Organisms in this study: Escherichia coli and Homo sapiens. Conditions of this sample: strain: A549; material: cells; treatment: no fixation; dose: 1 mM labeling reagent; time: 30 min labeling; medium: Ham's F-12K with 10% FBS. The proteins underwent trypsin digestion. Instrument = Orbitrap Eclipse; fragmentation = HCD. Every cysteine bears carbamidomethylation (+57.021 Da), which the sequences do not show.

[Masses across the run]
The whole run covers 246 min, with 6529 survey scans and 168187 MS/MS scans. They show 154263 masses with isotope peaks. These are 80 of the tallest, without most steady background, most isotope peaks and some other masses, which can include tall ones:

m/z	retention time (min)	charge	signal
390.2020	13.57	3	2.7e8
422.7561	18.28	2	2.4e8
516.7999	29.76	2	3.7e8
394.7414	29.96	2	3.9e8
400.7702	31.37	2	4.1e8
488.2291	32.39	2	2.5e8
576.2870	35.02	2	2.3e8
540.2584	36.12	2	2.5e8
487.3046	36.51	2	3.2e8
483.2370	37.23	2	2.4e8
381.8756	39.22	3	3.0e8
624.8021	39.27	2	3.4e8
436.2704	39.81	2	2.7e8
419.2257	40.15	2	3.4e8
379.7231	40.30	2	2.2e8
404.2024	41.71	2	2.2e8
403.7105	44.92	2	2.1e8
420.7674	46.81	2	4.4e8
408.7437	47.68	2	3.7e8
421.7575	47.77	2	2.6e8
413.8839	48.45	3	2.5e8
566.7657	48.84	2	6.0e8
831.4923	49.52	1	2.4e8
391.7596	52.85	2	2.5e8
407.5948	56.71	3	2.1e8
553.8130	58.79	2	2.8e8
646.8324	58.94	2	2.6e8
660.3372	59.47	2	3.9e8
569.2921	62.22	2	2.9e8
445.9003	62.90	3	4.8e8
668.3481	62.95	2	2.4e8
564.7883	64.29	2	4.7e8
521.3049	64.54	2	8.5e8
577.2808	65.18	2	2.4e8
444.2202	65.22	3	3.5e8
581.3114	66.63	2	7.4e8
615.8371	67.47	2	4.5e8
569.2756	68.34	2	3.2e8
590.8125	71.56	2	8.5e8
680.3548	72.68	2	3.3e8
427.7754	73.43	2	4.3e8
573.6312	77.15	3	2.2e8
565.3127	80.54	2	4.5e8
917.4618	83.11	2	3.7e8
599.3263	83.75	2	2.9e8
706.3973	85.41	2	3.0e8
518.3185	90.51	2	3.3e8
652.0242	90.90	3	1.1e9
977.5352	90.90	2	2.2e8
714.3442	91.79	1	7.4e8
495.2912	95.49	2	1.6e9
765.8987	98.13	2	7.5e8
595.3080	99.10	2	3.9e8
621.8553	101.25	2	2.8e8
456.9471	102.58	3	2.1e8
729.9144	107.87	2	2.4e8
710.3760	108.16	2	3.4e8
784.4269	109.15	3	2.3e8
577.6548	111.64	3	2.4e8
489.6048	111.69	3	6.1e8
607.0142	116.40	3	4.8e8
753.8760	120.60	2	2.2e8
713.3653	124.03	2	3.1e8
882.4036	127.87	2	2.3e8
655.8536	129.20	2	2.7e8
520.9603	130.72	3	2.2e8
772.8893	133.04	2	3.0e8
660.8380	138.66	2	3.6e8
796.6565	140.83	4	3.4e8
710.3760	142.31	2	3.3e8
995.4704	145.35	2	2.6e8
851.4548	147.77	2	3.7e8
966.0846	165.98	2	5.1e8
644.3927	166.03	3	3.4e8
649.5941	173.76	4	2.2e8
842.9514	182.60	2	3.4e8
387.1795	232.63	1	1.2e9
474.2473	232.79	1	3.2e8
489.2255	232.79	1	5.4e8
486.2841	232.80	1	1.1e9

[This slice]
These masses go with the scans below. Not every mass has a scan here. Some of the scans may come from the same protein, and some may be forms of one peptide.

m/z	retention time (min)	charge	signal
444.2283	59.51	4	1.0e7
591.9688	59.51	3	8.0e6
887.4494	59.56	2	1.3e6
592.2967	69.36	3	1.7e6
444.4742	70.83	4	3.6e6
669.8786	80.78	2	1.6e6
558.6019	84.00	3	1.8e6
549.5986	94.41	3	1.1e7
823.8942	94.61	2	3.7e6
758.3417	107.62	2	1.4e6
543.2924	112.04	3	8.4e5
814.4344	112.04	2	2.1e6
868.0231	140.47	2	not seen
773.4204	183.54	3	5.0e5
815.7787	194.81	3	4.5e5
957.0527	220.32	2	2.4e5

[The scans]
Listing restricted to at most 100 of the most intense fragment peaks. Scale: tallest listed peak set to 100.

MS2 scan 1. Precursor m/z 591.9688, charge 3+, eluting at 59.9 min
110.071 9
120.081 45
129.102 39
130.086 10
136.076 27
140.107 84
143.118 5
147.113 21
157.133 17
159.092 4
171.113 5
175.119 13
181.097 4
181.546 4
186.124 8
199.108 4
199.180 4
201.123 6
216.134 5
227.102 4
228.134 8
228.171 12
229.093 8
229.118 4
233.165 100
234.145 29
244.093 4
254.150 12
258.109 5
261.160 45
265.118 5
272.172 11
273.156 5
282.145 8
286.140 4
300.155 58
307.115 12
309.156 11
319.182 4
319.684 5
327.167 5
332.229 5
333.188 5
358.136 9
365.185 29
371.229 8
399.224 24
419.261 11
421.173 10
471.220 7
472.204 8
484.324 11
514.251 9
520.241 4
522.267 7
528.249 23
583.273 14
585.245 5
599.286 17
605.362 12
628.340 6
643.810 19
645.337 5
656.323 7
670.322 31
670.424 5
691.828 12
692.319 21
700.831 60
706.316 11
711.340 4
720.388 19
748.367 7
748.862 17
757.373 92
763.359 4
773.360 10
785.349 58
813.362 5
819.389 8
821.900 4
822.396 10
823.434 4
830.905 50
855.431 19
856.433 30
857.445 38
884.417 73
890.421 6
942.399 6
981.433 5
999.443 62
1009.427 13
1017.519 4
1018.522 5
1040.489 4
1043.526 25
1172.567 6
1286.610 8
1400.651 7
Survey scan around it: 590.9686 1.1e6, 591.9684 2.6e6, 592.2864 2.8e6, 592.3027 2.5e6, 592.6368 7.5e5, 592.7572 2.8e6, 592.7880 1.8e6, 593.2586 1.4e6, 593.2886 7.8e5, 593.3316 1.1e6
Best candidate: IFINNEWHDSVSGKK 0.99
From: Aldehyde dehydrogenase 1A1 (ALDH1A1, P00352)
Matched peaks: immonium H (110.071); immonium F (120.081); y1-H2O (129.102); y1-NH3 (130.086); y1 (147.113); immonium W (159.092); a2 (233.165); b2 (261.160); int. SGK (273.156); y3 (332.229); int. NNE (358.136); y4 (419.261); int. INNE (471.220); y9 2+ (522.267); y6 (605.362); y11 2+ (643.810); y12-H2O 2+ (691.828); y12-NH3 2+ (692.319); y12 2+ (700.831); y7 (720.388); y13-H2O 2+ (748.367); y13-NH3 2+ (748.862); y13 2+ (757.373); y14-H2O 2+ (821.900); y14-NH3 2+ (822.396); y14 2+ (830.905); y8 (857.445); y9 (1043.526); y10 (1172.567); y11 (1286.610); y12 (1400.651)

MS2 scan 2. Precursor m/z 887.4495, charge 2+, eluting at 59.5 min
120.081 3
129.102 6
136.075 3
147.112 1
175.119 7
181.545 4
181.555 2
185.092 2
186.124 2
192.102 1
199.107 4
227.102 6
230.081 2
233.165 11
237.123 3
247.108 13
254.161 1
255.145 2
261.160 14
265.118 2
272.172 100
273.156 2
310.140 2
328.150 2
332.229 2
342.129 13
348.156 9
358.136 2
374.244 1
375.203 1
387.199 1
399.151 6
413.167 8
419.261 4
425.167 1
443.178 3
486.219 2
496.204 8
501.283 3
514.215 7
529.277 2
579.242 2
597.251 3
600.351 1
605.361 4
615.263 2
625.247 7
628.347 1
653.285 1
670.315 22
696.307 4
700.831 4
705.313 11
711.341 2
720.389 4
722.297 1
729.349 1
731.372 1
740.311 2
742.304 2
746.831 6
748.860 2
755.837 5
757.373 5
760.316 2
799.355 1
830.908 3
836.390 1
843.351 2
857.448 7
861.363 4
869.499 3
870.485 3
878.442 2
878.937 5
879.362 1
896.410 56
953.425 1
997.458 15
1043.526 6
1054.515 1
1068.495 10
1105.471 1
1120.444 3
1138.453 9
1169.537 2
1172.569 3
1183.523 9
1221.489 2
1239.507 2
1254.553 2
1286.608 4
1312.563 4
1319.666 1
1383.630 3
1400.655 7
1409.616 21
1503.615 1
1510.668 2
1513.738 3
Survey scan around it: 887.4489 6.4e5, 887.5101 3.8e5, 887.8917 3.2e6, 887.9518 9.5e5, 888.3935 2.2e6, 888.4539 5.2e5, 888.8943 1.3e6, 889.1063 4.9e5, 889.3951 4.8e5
Same neutral mass as scan 1, at another charge and at about the same time. Shared peaks include that scan's y8, y9, y10, y11, y12, y12 2+, y13 2+ and y14 2+.
Best candidate: IFINNEWHDSVSGKK 0.99
From: Aldehyde dehydrogenase 1A1 (ALDH1A1, P00352)
Matched peaks: immonium F (120.081); y1-H2O (129.102); y1 (147.112); a2 (233.165); b2 (261.160); y3 (332.229); b3 (374.244); y4 (419.261); y6 (605.361); y12 2+ (700.831); y7 (720.389); b6 (731.372); y13-NH3 2+ (748.860); y13 2+ (757.373); y14 2+ (830.908); y8 (857.448); parent-H2O 2+ (878.442); parent-NH3 2+ (878.937); y9 (1043.526); b8 (1054.515); b9 (1169.537); y10 (1172.569); y11 (1286.608); y12-NH3 (1383.630); y12 (1400.655); y13 (1513.738)
Likely co-fragmented peptide: YTTPEDATPEPGEDPR/2 at m/z 887.89, with y1 (175.119); b2 (265.118); y2 (272.172); y3 (387.199); y6 (670.315); y7 (799.355); y8 (896.410); y9 (997.458); y10 (1068.495); b10 (1105.471); y11 (1183.523); y12 (1312.563); y13 (1409.616); b14 (1503.615); y14 (1510.668)

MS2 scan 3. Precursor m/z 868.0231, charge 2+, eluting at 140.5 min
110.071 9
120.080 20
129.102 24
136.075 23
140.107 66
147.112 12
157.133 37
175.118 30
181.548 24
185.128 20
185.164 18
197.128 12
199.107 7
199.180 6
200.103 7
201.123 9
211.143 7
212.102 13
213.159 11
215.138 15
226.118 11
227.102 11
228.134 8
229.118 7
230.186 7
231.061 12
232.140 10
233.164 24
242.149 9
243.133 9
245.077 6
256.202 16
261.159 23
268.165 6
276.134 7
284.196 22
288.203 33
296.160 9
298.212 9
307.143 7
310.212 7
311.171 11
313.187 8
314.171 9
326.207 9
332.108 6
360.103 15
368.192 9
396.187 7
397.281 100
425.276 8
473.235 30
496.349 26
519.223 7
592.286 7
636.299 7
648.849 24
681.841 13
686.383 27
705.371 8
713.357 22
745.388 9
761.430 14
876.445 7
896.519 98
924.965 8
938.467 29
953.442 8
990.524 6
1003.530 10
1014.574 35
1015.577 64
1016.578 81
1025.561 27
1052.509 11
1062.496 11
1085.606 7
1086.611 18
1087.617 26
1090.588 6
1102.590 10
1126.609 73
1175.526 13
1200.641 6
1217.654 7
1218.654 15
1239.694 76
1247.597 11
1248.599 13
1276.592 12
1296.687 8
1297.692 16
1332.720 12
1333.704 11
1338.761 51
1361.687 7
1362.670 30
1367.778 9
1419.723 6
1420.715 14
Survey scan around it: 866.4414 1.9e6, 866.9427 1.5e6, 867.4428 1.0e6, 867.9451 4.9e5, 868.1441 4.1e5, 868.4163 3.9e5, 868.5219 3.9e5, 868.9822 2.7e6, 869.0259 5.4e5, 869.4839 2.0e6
Best candidate: VIK(prop)VITEPIPVSDLR 0.90
From: Receptor-type tyrosine-protein phosphatase eta (PTPRJ, Q12913)
Matched peaks: y1 (175.118); a2 (185.164); b2 (213.159); y2 (288.203); int. IPV (310.212); b3 (397.281); y4-NH3 (473.235); b4 (496.349); y6 (686.383); y8 (896.519); y9 (1025.561); y10 (1126.609); y11 (1239.694); y12 (1338.761)

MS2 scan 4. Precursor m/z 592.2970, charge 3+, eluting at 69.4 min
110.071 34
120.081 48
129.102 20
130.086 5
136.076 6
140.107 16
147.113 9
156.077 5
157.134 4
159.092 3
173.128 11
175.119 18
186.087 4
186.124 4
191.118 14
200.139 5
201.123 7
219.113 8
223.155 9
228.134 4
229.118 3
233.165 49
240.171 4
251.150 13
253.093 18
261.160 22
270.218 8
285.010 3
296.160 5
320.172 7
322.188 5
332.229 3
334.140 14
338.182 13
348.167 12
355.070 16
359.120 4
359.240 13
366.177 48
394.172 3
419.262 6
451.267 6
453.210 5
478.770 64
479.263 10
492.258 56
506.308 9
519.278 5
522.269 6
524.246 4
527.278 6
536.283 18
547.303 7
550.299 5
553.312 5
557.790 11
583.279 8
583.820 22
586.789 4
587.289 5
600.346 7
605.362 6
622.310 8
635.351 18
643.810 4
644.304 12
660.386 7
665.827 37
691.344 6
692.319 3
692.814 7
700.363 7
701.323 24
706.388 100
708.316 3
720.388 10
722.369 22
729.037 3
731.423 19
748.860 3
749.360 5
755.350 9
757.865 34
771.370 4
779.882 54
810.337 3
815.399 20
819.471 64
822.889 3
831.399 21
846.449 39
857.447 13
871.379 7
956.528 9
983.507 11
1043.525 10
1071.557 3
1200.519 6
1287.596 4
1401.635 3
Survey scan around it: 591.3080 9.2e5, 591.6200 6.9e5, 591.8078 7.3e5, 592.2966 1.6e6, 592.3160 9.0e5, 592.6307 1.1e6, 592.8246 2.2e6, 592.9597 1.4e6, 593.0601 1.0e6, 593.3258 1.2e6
Compared with scan 1, this peptide measures about 0.98 Da heavier. Recurring here: that scan's y1, y3, y4, y6, y7, y8, y9 and y9 2+. Moved by the same mass, divided by the ion's charge: that scan's y11 to 1287.596, y11 2+ to 644.304, y12 to 1401.635, y12 2+ to 701.323, y13 2+ to 757.865.
Best candidate: IFINN(deam)EWHDSVSGKK 0.85 or IFIN(deam)NEWHDSVSGKK 0.15
From: Aldehyde dehydrogenase 1A1 (ALDH1A1, P00352)
Matched peaks, taking the likeliest candidate: immonium H (110.071); immonium F (120.081); y1-H2O (129.102); y1-NH3 (130.086); y1 (147.113); immonium W (159.092); a2 (233.165); b2 (261.160); y3 (332.229); int. NN(deam)E (359.120); y4 (419.262); y9 2+ (522.269); y10 2+ (586.789); y10 2+ isotope (587.289); y6 (605.362); y11 2+ (644.304); y12-H2O 2+ (692.319); y12-NH3 2+ (692.814); y12 2+ (701.323); y7 (720.388); y13-H2O 2+ (748.860); y13-H2O 2+ isotope (749.360); y13 2+ (757.865); y14-NH3 2+ (822.889); y14 2+ (831.399); y8 (857.447); y9 (1043.525); y11 (1287.596); y12 (1401.635)

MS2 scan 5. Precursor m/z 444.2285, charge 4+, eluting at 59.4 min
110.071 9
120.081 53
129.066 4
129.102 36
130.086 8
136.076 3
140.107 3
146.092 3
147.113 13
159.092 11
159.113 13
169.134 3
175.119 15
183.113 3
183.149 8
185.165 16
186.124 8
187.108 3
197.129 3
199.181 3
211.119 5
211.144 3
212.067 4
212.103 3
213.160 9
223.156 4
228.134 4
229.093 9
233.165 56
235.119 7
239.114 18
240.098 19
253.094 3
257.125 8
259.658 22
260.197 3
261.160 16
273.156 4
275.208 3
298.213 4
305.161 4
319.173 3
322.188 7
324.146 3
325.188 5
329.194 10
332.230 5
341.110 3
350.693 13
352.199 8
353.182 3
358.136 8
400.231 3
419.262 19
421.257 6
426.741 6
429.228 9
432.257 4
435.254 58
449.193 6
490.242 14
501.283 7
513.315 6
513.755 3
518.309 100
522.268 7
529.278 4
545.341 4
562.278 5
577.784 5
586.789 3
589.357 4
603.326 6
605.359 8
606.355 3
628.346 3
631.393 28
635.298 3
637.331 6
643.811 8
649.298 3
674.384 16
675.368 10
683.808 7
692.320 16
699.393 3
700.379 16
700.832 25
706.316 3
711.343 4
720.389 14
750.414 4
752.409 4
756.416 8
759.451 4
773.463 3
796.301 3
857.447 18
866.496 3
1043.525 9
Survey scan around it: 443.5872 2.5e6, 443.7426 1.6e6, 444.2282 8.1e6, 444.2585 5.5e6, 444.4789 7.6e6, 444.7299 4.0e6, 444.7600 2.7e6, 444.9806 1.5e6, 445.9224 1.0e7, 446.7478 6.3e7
Same neutral mass as scan 1, in a different charge state and at about the same time. The peaks in common include that scan's y4, y6, y7, y8, y9, y9 2+, y11 2+ and y12 2+.
Best candidate: IFINNEWHDSVSGKK 0.99
From: Aldehyde dehydrogenase 1A1 (ALDH1A1, P00352)
Matched peaks: immonium H (110.071); immonium F (120.081); y1-H2O (129.102); y1-NH3 (130.086); y1 (147.113); immonium W (159.092); a2 (233.165); b2 (261.160); int. SGK (273.156); y2 (275.208); y3 (332.230); int. NNE (358.136); y4 (419.262); y8 2+ (429.228); y9-NH3 2+ (513.755); y9 2+ (522.268); y10-H2O 2+ (577.784); y10 2+ (586.789); y6 (605.359); y11-NH3 2+ (635.298); y11 2+ (643.811); y12-NH3 2+ (692.320); y12 2+ (700.832); y7 (720.389); y8 (857.447); y9 (1043.525)
Likely co-fragmented peptide: QQIPVFR/2 at m/z 444.26, with y1 (175.119); b2 (257.125); y2 (322.188); y3 (421.257); y4 (518.309); y5 (631.393); y6 (759.451)

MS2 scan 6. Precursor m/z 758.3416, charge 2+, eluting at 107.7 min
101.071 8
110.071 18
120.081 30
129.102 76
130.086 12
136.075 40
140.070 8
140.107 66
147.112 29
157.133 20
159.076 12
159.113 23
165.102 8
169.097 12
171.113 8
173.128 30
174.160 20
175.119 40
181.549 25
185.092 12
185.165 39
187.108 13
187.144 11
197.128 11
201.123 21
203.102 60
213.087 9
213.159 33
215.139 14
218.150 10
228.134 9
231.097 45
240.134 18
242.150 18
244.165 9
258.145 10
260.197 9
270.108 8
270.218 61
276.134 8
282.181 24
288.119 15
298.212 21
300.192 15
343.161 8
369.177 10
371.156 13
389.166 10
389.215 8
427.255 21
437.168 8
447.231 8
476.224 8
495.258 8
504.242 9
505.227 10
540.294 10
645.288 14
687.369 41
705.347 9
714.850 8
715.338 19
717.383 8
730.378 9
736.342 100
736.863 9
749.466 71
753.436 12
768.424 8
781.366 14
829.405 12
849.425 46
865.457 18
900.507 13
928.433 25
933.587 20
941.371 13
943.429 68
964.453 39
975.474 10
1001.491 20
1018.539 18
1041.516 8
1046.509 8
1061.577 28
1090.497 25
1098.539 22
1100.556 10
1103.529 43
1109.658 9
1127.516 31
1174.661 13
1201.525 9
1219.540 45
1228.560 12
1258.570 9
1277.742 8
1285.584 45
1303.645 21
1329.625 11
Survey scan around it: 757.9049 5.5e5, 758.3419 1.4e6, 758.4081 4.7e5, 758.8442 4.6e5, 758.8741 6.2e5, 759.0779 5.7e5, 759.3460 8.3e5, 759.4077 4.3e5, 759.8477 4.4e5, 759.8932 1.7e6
Best candidate: TEGTYDLPYWDR 0.99
From: Discoidin, CUB and LCCL domain-containing protein 2 (DCBLD2, Q96PD2)
Matched peaks: immonium Y (136.075); y1 (175.119); a2 (203.102); b2-H2O (213.087); b2 (231.097); b3-H2O (270.108); b3 (288.119); b4-H2O (371.156); b4 (389.166); int. GTYD (437.168); y3 (476.224); y5 (736.342); y6 (849.425); y7 (964.453); y8 (1127.516); y9 (1228.560); y10 (1285.584)

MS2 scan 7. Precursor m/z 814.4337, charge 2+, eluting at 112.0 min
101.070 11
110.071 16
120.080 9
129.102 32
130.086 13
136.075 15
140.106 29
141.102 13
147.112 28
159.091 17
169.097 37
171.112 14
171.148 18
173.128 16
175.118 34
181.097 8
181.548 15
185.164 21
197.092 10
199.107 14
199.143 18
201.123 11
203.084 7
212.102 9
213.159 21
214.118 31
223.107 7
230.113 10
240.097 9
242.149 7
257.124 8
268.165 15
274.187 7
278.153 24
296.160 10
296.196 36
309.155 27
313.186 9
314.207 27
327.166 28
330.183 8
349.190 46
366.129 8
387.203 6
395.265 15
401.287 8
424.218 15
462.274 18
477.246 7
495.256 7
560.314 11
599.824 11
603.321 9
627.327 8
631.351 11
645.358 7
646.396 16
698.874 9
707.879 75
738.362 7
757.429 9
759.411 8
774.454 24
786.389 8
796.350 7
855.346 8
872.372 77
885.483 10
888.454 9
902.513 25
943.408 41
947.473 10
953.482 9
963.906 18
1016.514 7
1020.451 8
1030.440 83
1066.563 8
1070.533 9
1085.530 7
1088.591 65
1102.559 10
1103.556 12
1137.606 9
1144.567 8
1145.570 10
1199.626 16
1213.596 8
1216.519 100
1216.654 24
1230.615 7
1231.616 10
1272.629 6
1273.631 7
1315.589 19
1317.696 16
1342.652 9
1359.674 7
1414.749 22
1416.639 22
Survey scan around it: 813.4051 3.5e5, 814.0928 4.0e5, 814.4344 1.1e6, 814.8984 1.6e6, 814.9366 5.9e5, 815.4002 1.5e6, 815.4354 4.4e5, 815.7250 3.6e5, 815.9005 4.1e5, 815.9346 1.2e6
Best candidate: VNPTQWQQK(prop)IAMK 0.90
From: Discoidin, CUB and LCCL domain-containing protein 2 (DCBLD2, Q96PD2)
Matched peaks: immonium Q (101.070); y1-H2O (129.102); y1-NH3 (130.086); y1 (147.112); immonium W (159.091); b2-NH3 (197.092); b2 (214.118); y2 (278.153); int. PTQ-H2O (309.155); int. PTQ (327.166); y3 (349.190); y4 (462.274); int. WQQK(prop) (627.327); y5 (646.396); y11-H2O 2+ (698.874); y11 2+ (707.879); y6-NH3 (757.429); y6 (774.454); y7-NH3 (885.483); y7 (902.513); y8 (1088.591); y9-NH3 (1199.626); y9 (1216.654); y10 (1317.696); y11 (1414.749)

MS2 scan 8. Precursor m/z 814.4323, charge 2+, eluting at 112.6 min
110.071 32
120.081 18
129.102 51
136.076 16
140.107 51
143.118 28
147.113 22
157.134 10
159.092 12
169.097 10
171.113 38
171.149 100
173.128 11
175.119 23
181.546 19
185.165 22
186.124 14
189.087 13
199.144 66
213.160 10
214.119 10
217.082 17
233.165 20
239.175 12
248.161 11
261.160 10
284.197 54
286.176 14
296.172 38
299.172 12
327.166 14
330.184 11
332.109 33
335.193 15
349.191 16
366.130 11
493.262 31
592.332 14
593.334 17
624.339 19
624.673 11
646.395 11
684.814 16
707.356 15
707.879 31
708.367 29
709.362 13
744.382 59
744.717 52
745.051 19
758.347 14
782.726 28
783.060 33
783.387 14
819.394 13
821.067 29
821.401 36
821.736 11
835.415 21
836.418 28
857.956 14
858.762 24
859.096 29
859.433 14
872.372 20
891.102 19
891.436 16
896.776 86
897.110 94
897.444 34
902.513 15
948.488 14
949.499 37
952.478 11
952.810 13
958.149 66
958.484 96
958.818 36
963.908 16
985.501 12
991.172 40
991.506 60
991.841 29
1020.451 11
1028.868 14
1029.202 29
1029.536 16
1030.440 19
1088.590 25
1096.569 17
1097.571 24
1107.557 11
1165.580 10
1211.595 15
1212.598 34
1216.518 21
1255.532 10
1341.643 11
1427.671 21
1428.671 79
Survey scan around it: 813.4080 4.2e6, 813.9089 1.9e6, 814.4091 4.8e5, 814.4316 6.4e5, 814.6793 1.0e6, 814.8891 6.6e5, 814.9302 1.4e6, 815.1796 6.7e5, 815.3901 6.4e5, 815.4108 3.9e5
Best candidate: VNPTQWQQK(prop)IAMK 0.40
From: Discoidin, CUB and LCCL domain-containing protein 2 (DCBLD2, Q96PD2), if the peptide is right
Matched peaks: y1-H2O (129.102); y1 (147.113); immonium W (159.092); a2 (186.124); b2 (214.119); y3 (349.191); y5 (646.395); y11 2+ (707.879); y7 (902.513); y8 (1088.590)

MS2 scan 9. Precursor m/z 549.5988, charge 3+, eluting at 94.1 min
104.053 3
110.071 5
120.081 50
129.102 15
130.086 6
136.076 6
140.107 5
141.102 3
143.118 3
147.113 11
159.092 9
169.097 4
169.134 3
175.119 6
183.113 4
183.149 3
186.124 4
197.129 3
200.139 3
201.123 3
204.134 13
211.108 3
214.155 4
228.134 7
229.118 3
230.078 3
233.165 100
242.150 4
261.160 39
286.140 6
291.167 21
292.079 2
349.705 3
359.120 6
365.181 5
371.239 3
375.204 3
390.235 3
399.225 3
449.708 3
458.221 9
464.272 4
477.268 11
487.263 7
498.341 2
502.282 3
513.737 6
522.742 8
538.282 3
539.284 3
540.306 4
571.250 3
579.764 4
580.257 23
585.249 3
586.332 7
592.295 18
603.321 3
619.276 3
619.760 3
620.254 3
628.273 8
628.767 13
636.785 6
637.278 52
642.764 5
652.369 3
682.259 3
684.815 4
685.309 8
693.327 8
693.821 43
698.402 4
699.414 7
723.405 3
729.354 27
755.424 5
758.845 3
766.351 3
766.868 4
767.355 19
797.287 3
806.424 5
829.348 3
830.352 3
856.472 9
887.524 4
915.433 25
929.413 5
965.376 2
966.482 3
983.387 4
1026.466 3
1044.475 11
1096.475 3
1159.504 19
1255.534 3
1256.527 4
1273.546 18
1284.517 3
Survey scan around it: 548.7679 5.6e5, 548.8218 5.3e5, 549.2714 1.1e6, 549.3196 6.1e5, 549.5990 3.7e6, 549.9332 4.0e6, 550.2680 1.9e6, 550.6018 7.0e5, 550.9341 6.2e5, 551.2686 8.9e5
Compared with scan 4, the neutral mass is about 128.09 Da lighter. Recurring here: that scan's b2 and y1. Moved by the same mass: that scan's y3 to 204.134 (y2 here), y4 to 291.167 (y3 here), y6 to 477.268 (y5 here), y7 to 592.295 (y6 here), y8 to 729.354 (y7 here).
Best candidate: IFINN(deam)EWHDSVSGK 0.95
From: Aldehyde dehydrogenase 1A1 (ALDH1A1, P00352)
Matched peaks: immonium H (110.071); immonium F (120.081); y1-H2O (129.102); y1-NH3 (130.086); y1 (147.113); immonium W (159.092); y2-H2O (186.124); int. IN-CO (200.139); y2 (204.134); int. IN (228.134); int. NN(deam) (230.078); a2 (233.165); b2 (261.160); y3 (291.167); int. NN(deam)E (359.120); y7 2+ (365.181); int. FIN (375.204); y4 (390.235); y8-NH3 2+ (449.708); y8 2+ (458.221); y5 (477.268); y9-H2O 2+ (513.737); y9 2+ (522.742); y10-H2O 2+ (571.250); y10 2+ (580.257); y6 (592.295); y11-H2O 2+ (628.273); y11-NH3 2+ (628.767); y11 2+ (637.278); y12-H2O 2+ (684.815); y12-NH3 2+ (685.309); y12 2+ (693.821); y7 (729.354); y13-NH3 2+ (758.845); y13 2+ (767.355); y8 (915.433); y9-H2O (1026.466); y9 (1044.475); y10 (1159.504); y11-H2O (1255.534); y11-NH3 (1256.527); y11 (1273.546)

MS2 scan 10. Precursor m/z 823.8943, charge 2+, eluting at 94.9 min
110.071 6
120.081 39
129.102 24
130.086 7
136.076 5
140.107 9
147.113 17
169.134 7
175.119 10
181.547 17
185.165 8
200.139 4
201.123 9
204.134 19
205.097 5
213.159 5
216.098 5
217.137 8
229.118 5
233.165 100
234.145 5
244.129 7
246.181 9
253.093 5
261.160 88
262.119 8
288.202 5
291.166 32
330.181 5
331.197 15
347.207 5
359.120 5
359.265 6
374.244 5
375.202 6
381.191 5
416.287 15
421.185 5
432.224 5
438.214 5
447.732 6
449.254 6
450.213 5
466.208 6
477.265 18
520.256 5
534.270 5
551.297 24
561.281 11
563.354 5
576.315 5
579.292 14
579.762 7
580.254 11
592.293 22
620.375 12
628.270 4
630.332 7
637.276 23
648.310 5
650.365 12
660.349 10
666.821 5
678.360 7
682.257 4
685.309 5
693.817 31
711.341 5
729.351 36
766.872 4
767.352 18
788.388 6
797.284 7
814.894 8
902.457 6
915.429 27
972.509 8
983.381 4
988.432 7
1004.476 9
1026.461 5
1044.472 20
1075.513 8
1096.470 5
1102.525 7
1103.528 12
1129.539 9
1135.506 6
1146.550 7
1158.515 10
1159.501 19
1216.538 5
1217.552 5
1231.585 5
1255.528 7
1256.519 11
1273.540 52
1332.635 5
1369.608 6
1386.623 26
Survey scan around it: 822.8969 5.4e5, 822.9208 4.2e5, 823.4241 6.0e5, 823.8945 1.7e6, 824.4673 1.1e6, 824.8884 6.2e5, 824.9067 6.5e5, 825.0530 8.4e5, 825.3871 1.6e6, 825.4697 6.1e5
The same neutral mass as scan 9, at another charge. The peaks in common include that scan's y8, y9, y10, y10 2+, y11, y11 2+, y12 2+ and y13 2+.
Best candidate: IFINN(deam)EWHDSVSGK 0.90 or IFIN(deam)NEWHDSVSGK 0.10
From: Aldehyde dehydrogenase 1A1 (ALDH1A1, P00352)
Matched peaks, taking the likeliest candidate: immonium H (110.071); immonium F (120.081); y1-H2O (129.102); y1-NH3 (130.086); y1 (147.113); y2 (204.134); a2 (233.165); int. VSG (244.129); int. HD (253.093); b2 (261.160); y3 (291.166); int. NN(deam)E (359.120); b3 (374.244); int. FIN (375.202); y5 (477.265); y10 2+ (580.254); y6 (592.293); y11-H2O 2+ (628.270); y11 2+ (637.276); y12-NH3 2+ (685.309); y12 2+ (693.817); y7-H2O (711.341); y7 (729.351); y13 2+ (767.352); parent-H2O 2+ (814.894); y8 (915.429); y9-H2O (1026.461); y9 (1044.472); y10 (1159.501); y11-H2O (1255.528); y11-NH3 (1256.519); y11 (1273.540); y12-NH3 (1369.608); y12 (1386.623)

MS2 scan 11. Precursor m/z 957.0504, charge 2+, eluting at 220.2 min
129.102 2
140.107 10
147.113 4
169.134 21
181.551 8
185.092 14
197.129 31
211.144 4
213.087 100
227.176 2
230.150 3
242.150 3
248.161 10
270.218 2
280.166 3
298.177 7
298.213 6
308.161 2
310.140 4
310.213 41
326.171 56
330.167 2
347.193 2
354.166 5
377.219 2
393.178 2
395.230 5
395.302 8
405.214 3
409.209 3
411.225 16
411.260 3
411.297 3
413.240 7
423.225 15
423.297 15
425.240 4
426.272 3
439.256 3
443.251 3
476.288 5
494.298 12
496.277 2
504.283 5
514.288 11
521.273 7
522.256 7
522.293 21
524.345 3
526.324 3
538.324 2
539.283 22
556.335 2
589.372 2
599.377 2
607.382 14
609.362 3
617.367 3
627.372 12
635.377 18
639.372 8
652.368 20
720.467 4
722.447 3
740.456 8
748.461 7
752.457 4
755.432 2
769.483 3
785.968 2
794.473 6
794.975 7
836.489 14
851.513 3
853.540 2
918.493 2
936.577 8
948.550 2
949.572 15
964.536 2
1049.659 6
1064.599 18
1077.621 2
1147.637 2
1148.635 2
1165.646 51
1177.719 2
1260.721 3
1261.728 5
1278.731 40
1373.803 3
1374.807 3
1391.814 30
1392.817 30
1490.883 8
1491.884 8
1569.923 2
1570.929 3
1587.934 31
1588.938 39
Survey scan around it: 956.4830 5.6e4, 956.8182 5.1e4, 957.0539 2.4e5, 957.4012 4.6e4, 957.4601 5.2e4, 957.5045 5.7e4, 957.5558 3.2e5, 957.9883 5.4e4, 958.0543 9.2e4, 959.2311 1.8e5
Best candidate: PDLPVLLTDLK(prop)IQYTK 0.90
From: Aldehyde dehydrogenase 1A1 (ALDH1A1, P00352)
Matched peaks: y1-H2O (129.102); y1 (147.113); int. PV-CO (169.134); a2 (185.092); int. PV (197.129); int. LP (211.144); b2 (213.087); int. LL (227.176); y2-H2O (230.150); int. IQ (242.150); y2 (248.161); int. LK(prop)-CO (270.218); a3 (298.177); int. LK(prop) (298.213); b3-H2O (308.161); int. LPV (310.213); b3 (326.171); int. LTD (330.167); int. QYT (393.178); a4 (395.230); b4-H2O (405.214); y3 (411.225); int. LK(prop)I (411.297); int. DLK(prop) (413.240); b4 (423.225); int. LPVL (423.297); int. DLPV (425.240); int. K(prop)IQ (426.272); int. LLTD (443.251); a5 (494.298); b5-H2O (504.283); int. TDLK(prop) (514.288); y4-H2O (521.273); y4-NH3 (522.256); b5 (522.293); int. PVLLT (524.345); int. DLK(prop)I (526.324); y4 (539.283); a6 (607.382); b6-H2O (617.367); b6 (635.377); int. PVLLTD (639.372); y5 (652.368); a7 (720.467); b7 (748.461); y13 2+ (794.473); y13 2+ isotope (794.975); y6 (836.489); parent-NH3 2+ (948.550); y7 (949.572); b9 (964.536); y8 (1064.599); b10 (1077.621); y9-H2O (1147.637); y9-H2O isotope (1148.635); y9 (1165.646); y10-H2O (1260.721); y10 (1278.731); y11-H2O (1373.803); y11-H2O isotope (1374.807); y11 (1391.814); y11 isotope (1392.817); y12 (1490.883); y12 isotope (1491.884); y13-H2O (1569.923); y13-H2O isotope (1570.929); y13 (1587.934); y13 isotope (1588.938)

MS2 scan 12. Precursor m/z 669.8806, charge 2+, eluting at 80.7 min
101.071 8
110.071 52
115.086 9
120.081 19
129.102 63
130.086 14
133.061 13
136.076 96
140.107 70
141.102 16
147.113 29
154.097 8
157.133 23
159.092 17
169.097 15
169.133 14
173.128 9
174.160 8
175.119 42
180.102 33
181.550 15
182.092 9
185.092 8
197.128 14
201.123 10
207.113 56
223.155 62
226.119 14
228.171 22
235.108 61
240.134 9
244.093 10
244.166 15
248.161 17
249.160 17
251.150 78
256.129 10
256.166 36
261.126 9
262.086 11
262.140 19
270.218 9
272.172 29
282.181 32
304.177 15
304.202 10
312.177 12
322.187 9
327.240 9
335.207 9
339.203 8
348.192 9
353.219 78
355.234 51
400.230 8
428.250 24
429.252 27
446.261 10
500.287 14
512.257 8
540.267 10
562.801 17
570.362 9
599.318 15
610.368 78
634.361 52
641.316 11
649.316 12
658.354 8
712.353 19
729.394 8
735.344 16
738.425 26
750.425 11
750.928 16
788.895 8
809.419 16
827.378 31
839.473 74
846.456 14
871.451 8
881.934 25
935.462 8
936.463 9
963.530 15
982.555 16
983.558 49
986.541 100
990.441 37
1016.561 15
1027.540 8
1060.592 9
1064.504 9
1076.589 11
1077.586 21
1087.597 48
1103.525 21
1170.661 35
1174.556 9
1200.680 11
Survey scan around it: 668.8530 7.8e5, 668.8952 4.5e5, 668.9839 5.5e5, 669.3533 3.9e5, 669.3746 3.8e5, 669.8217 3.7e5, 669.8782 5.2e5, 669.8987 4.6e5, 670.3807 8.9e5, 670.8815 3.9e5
Best candidate: APK(prop)FTQPLQPR 0.90
From: Discoidin, CUB and LCCL domain-containing protein 2 (DCBLD2, Q96PD2)
Matched peaks: immonium Q (101.071); immonium F (120.081); a2 (141.102); b2 (169.097); y1 (175.119); y2 (272.172); b3-H2O (335.207); int. QPL (339.203); b3 (353.219); y3 (400.230); int. PK(prop)F (429.252); b4 (500.287); y5 (610.368); y10 2+ (634.361); int. PK(prop)FTQ (658.354); b6 (729.394); y6 (738.425); b7-NH3 (809.419); y7 (839.473); y8 (986.541); y9 (1170.661)

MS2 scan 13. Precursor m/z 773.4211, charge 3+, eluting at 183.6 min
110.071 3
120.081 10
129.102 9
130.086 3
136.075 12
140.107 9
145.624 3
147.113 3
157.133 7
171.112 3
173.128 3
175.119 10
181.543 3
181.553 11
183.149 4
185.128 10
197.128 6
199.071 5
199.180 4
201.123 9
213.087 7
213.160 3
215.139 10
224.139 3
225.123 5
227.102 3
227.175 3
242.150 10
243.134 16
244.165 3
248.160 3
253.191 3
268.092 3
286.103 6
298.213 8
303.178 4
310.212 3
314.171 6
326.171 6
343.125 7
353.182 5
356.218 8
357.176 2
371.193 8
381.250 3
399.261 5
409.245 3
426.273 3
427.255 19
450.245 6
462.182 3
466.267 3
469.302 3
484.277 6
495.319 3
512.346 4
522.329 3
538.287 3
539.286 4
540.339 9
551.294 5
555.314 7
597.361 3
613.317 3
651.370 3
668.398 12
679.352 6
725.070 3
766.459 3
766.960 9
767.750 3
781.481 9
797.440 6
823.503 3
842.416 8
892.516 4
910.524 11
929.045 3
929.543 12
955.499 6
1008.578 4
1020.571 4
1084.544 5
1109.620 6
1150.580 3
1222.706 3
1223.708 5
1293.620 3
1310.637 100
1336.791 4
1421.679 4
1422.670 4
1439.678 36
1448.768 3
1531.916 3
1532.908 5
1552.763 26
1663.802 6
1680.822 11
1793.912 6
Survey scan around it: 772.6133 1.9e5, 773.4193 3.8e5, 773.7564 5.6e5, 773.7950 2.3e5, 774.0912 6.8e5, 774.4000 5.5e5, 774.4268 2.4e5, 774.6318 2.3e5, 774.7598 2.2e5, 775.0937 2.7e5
Relative to scan 11, the neutral mass is about 405.16 Da heavier. Recurring here: scan 11's y1, y2 and y4.
Best candidate: (ac)-SSSGTPDLPVLLTDLKIQYTK 0.90
From: Aldehyde dehydrogenase 1A1 (ALDH1A1, P00352)
Matched peaks: y1-H2O (129.102); y1-NH3 (130.086); immonium Y (136.075); y1 (147.113); b2-H2O (199.071); y2 (248.160); b3-H2O (286.103); b4-H2O (343.125); b5 (462.182); y4 (539.286); y9 2+ (555.314); y11 2+ (668.398); y13 2+ (766.459); parent-NH3 3+ (767.750); y16 2+ (929.045); y8 (1008.578); y9 (1109.620); y10 (1222.706); y13 (1531.916); y13 isotope (1532.908)

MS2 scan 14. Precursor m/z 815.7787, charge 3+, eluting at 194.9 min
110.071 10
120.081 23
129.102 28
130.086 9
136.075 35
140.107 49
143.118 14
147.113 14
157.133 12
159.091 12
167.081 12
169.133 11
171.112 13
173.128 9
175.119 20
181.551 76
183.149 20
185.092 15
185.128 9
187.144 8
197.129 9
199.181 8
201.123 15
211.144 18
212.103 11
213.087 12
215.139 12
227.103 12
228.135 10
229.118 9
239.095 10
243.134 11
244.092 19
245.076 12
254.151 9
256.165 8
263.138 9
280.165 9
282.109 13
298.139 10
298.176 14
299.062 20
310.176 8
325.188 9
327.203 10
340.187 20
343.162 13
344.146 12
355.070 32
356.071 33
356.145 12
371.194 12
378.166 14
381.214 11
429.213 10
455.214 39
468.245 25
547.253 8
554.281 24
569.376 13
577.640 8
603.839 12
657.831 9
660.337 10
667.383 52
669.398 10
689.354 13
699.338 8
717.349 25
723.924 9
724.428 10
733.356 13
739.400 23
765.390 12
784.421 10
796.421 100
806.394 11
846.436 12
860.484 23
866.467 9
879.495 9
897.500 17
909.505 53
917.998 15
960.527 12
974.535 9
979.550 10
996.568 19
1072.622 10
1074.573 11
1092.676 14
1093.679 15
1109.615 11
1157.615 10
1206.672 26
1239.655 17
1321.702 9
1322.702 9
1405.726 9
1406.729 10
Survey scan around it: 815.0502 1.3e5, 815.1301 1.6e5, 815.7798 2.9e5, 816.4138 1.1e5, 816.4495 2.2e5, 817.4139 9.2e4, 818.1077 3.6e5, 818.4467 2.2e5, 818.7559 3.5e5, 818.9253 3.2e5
Best candidate: SGINLK(prop)DLVQDPSLLGGTISAYK 0.80
From: Gephyrin (GPHN, Q9NQX3), if the peptide is right
Matched peaks: y1-H2O (129.102); y1-NH3 (130.086); immonium Y (136.075); y1 (147.113); int. LGG (228.135); int. PSL-H2O (280.165); int. PSL (298.176); y2 (310.176); int. VQD (343.162); y3 (381.214); y4 (468.245); y12 2+ (603.839); b6 (669.398); y7 (739.400); b7 (784.421); y8 (796.421); b8-H2O (879.495); b8 (897.500); y9 (909.505); b9-NH3 (979.550); b9 (996.568); y11 (1109.615); y12 (1206.672); b11 (1239.655); y13 (1321.702); y13 isotope (1322.702); b13-H2O (1405.726); b13-NH3 (1406.729)

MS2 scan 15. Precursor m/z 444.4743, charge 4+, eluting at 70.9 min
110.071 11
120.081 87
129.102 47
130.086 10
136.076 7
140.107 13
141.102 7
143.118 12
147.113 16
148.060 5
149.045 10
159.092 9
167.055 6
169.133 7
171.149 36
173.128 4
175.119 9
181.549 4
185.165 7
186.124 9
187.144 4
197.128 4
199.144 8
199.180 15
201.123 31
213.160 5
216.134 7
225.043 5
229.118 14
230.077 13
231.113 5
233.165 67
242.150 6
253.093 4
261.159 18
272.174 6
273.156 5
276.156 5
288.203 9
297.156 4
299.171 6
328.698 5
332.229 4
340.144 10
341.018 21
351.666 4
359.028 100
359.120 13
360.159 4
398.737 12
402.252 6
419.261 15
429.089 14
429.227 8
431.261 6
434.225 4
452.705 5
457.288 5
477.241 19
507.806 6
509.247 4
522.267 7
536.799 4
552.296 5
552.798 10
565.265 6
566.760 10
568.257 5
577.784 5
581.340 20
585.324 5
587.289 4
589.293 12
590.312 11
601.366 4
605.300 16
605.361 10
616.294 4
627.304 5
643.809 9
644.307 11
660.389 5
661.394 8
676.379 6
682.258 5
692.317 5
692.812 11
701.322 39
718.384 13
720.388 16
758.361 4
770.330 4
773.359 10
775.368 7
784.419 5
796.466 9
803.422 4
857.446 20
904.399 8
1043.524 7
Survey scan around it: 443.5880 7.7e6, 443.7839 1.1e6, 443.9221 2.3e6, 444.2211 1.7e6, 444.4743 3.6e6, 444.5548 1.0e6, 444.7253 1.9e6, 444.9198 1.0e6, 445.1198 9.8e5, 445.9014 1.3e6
The same neutral mass as scan 4, at another charge, but 2 min later. A modification may sit on another residue here, which would move the fragments between the two sites. Recurring here: that scan's y3, y4, y6, y7, y8, y9, y9 2+ and y12 2+.
Best candidate: IFIN(deam)NEWHDSVSGKK 0.70 or IFINN(deam)EWHDSVSGKK 0.25
From: Aldehyde dehydrogenase 1A1 (ALDH1A1, P00352)
Matched peaks, taking the likeliest candidate: immonium H (110.071); immonium F (120.081); y1-H2O (129.102); y1-NH3 (130.086); y1 (147.113); immonium W (159.092); a2 (233.165); b2 (261.159); int. SGK (273.156); y3 (332.229); int. N(deam)NE (359.120); y4 (419.261); y8 2+ (429.227); y9 2+ (522.267); y10-H2O 2+ (577.784); y6 (605.361); y11 2+ (643.809); y11 2+ isotope (644.307); y12-H2O 2+ (692.317); y12-NH3 2+ (692.812); y12 2+ (701.322); y7 (720.388); y8 (857.446); y9 (1043.524)

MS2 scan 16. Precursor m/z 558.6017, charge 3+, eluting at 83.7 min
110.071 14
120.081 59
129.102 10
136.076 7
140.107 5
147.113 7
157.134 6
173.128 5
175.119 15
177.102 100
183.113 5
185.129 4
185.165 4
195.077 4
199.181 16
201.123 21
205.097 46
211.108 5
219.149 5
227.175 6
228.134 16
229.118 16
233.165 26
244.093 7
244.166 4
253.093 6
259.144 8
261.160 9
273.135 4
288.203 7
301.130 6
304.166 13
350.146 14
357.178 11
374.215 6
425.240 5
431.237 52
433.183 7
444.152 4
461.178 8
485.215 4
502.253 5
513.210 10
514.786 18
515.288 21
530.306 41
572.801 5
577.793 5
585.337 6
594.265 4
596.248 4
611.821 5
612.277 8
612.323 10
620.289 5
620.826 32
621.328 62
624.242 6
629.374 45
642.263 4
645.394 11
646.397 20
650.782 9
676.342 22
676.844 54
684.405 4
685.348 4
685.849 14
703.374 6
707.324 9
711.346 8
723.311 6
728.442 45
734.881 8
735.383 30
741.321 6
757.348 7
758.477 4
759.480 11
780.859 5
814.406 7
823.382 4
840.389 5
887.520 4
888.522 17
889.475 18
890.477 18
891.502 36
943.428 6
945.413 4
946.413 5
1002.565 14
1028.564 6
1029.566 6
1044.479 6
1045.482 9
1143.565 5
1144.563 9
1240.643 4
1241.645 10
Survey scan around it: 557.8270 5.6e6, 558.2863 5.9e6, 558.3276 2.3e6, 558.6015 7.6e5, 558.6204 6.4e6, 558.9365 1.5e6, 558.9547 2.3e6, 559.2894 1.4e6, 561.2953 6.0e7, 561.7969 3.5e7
Best candidate: IFINNEWHDS(fo)VSGK 0.20 or IFINNEWHDSVS(fo)GK 0.20
From: Aldehyde dehydrogenase 1A1 (ALDH1A1, P00352), if the peptide is right
Matched peaks, taking the likeliest candidate: immonium H (110.071); immonium F (120.081); y1-H2O (129.102); y1 (147.113); a2 (233.165); b2 (261.160); y6 (620.289); y11-NH3 2+ (642.263); y11 2+ (650.782); y12 2+ (707.324); y7 (757.348); y13 2+ (780.859); y8 (943.428)

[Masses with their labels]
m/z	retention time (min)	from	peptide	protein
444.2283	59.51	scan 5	IFINNEWHDSVSGKK	ALDH1A1
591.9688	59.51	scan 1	IFINNEWHDSVSGKK	ALDH1A1
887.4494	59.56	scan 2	IFINNEWHDSVSGKK	ALDH1A1
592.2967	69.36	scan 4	IFINN(deam)EWHDSVSGKK (site uncertain)	ALDH1A1
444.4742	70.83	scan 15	IFIN(deam)NEWHDSVSGKK (site uncertain)	ALDH1A1
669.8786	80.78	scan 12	APK(prop)FTQPLQPR	DCBLD2
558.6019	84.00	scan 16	IFINNEWHDS(fo)VSGK (only a guess)	ALDH1A1, if the peptide is right
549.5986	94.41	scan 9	IFINN(deam)EWHDSVSGK	ALDH1A1
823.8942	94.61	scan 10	IFINN(deam)EWHDSVSGK (site uncertain)	ALDH1A1
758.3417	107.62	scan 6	TEGTYDLPYWDR	DCBLD2
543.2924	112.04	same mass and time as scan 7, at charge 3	VNPTQWQQK(prop)IAMK	DCBLD2
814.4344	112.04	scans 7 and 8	VNPTQWQQK(prop)IAMK	DCBLD2
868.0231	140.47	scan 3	VIK(prop)VITEPIPVSDLR	PTPRJ
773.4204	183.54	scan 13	(ac)-SSSGTPDLPVLLTDLKIQYTK	ALDH1A1
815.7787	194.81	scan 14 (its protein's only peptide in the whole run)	SGINLK(prop)DLVQDPSLLGGTISAYK (uncertain)	GPHN, if the peptide is right (rests on one peptide)
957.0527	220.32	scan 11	PDLPVLLTDLK(prop)IQYTK	ALDH1A1

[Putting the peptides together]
- Scans 1, 2, 4, 5, 9, 10, 11, 13 and 15: 4 peptides of Aldehyde dehydrogenase 1A1 (ALDH1A1, P00352). These scans cover residues 2-37 of its 501 residues. Scan 16 may belong here too.
- Scans 6, 7 and 12: 3 peptides of Discoidin, CUB and LCCL domain-containing protein 2 (DCBLD2, Q96PD2). These scans cover residues 431-443, 486-496 and 561-572 of its 775 residues. Scan 8 may belong here too.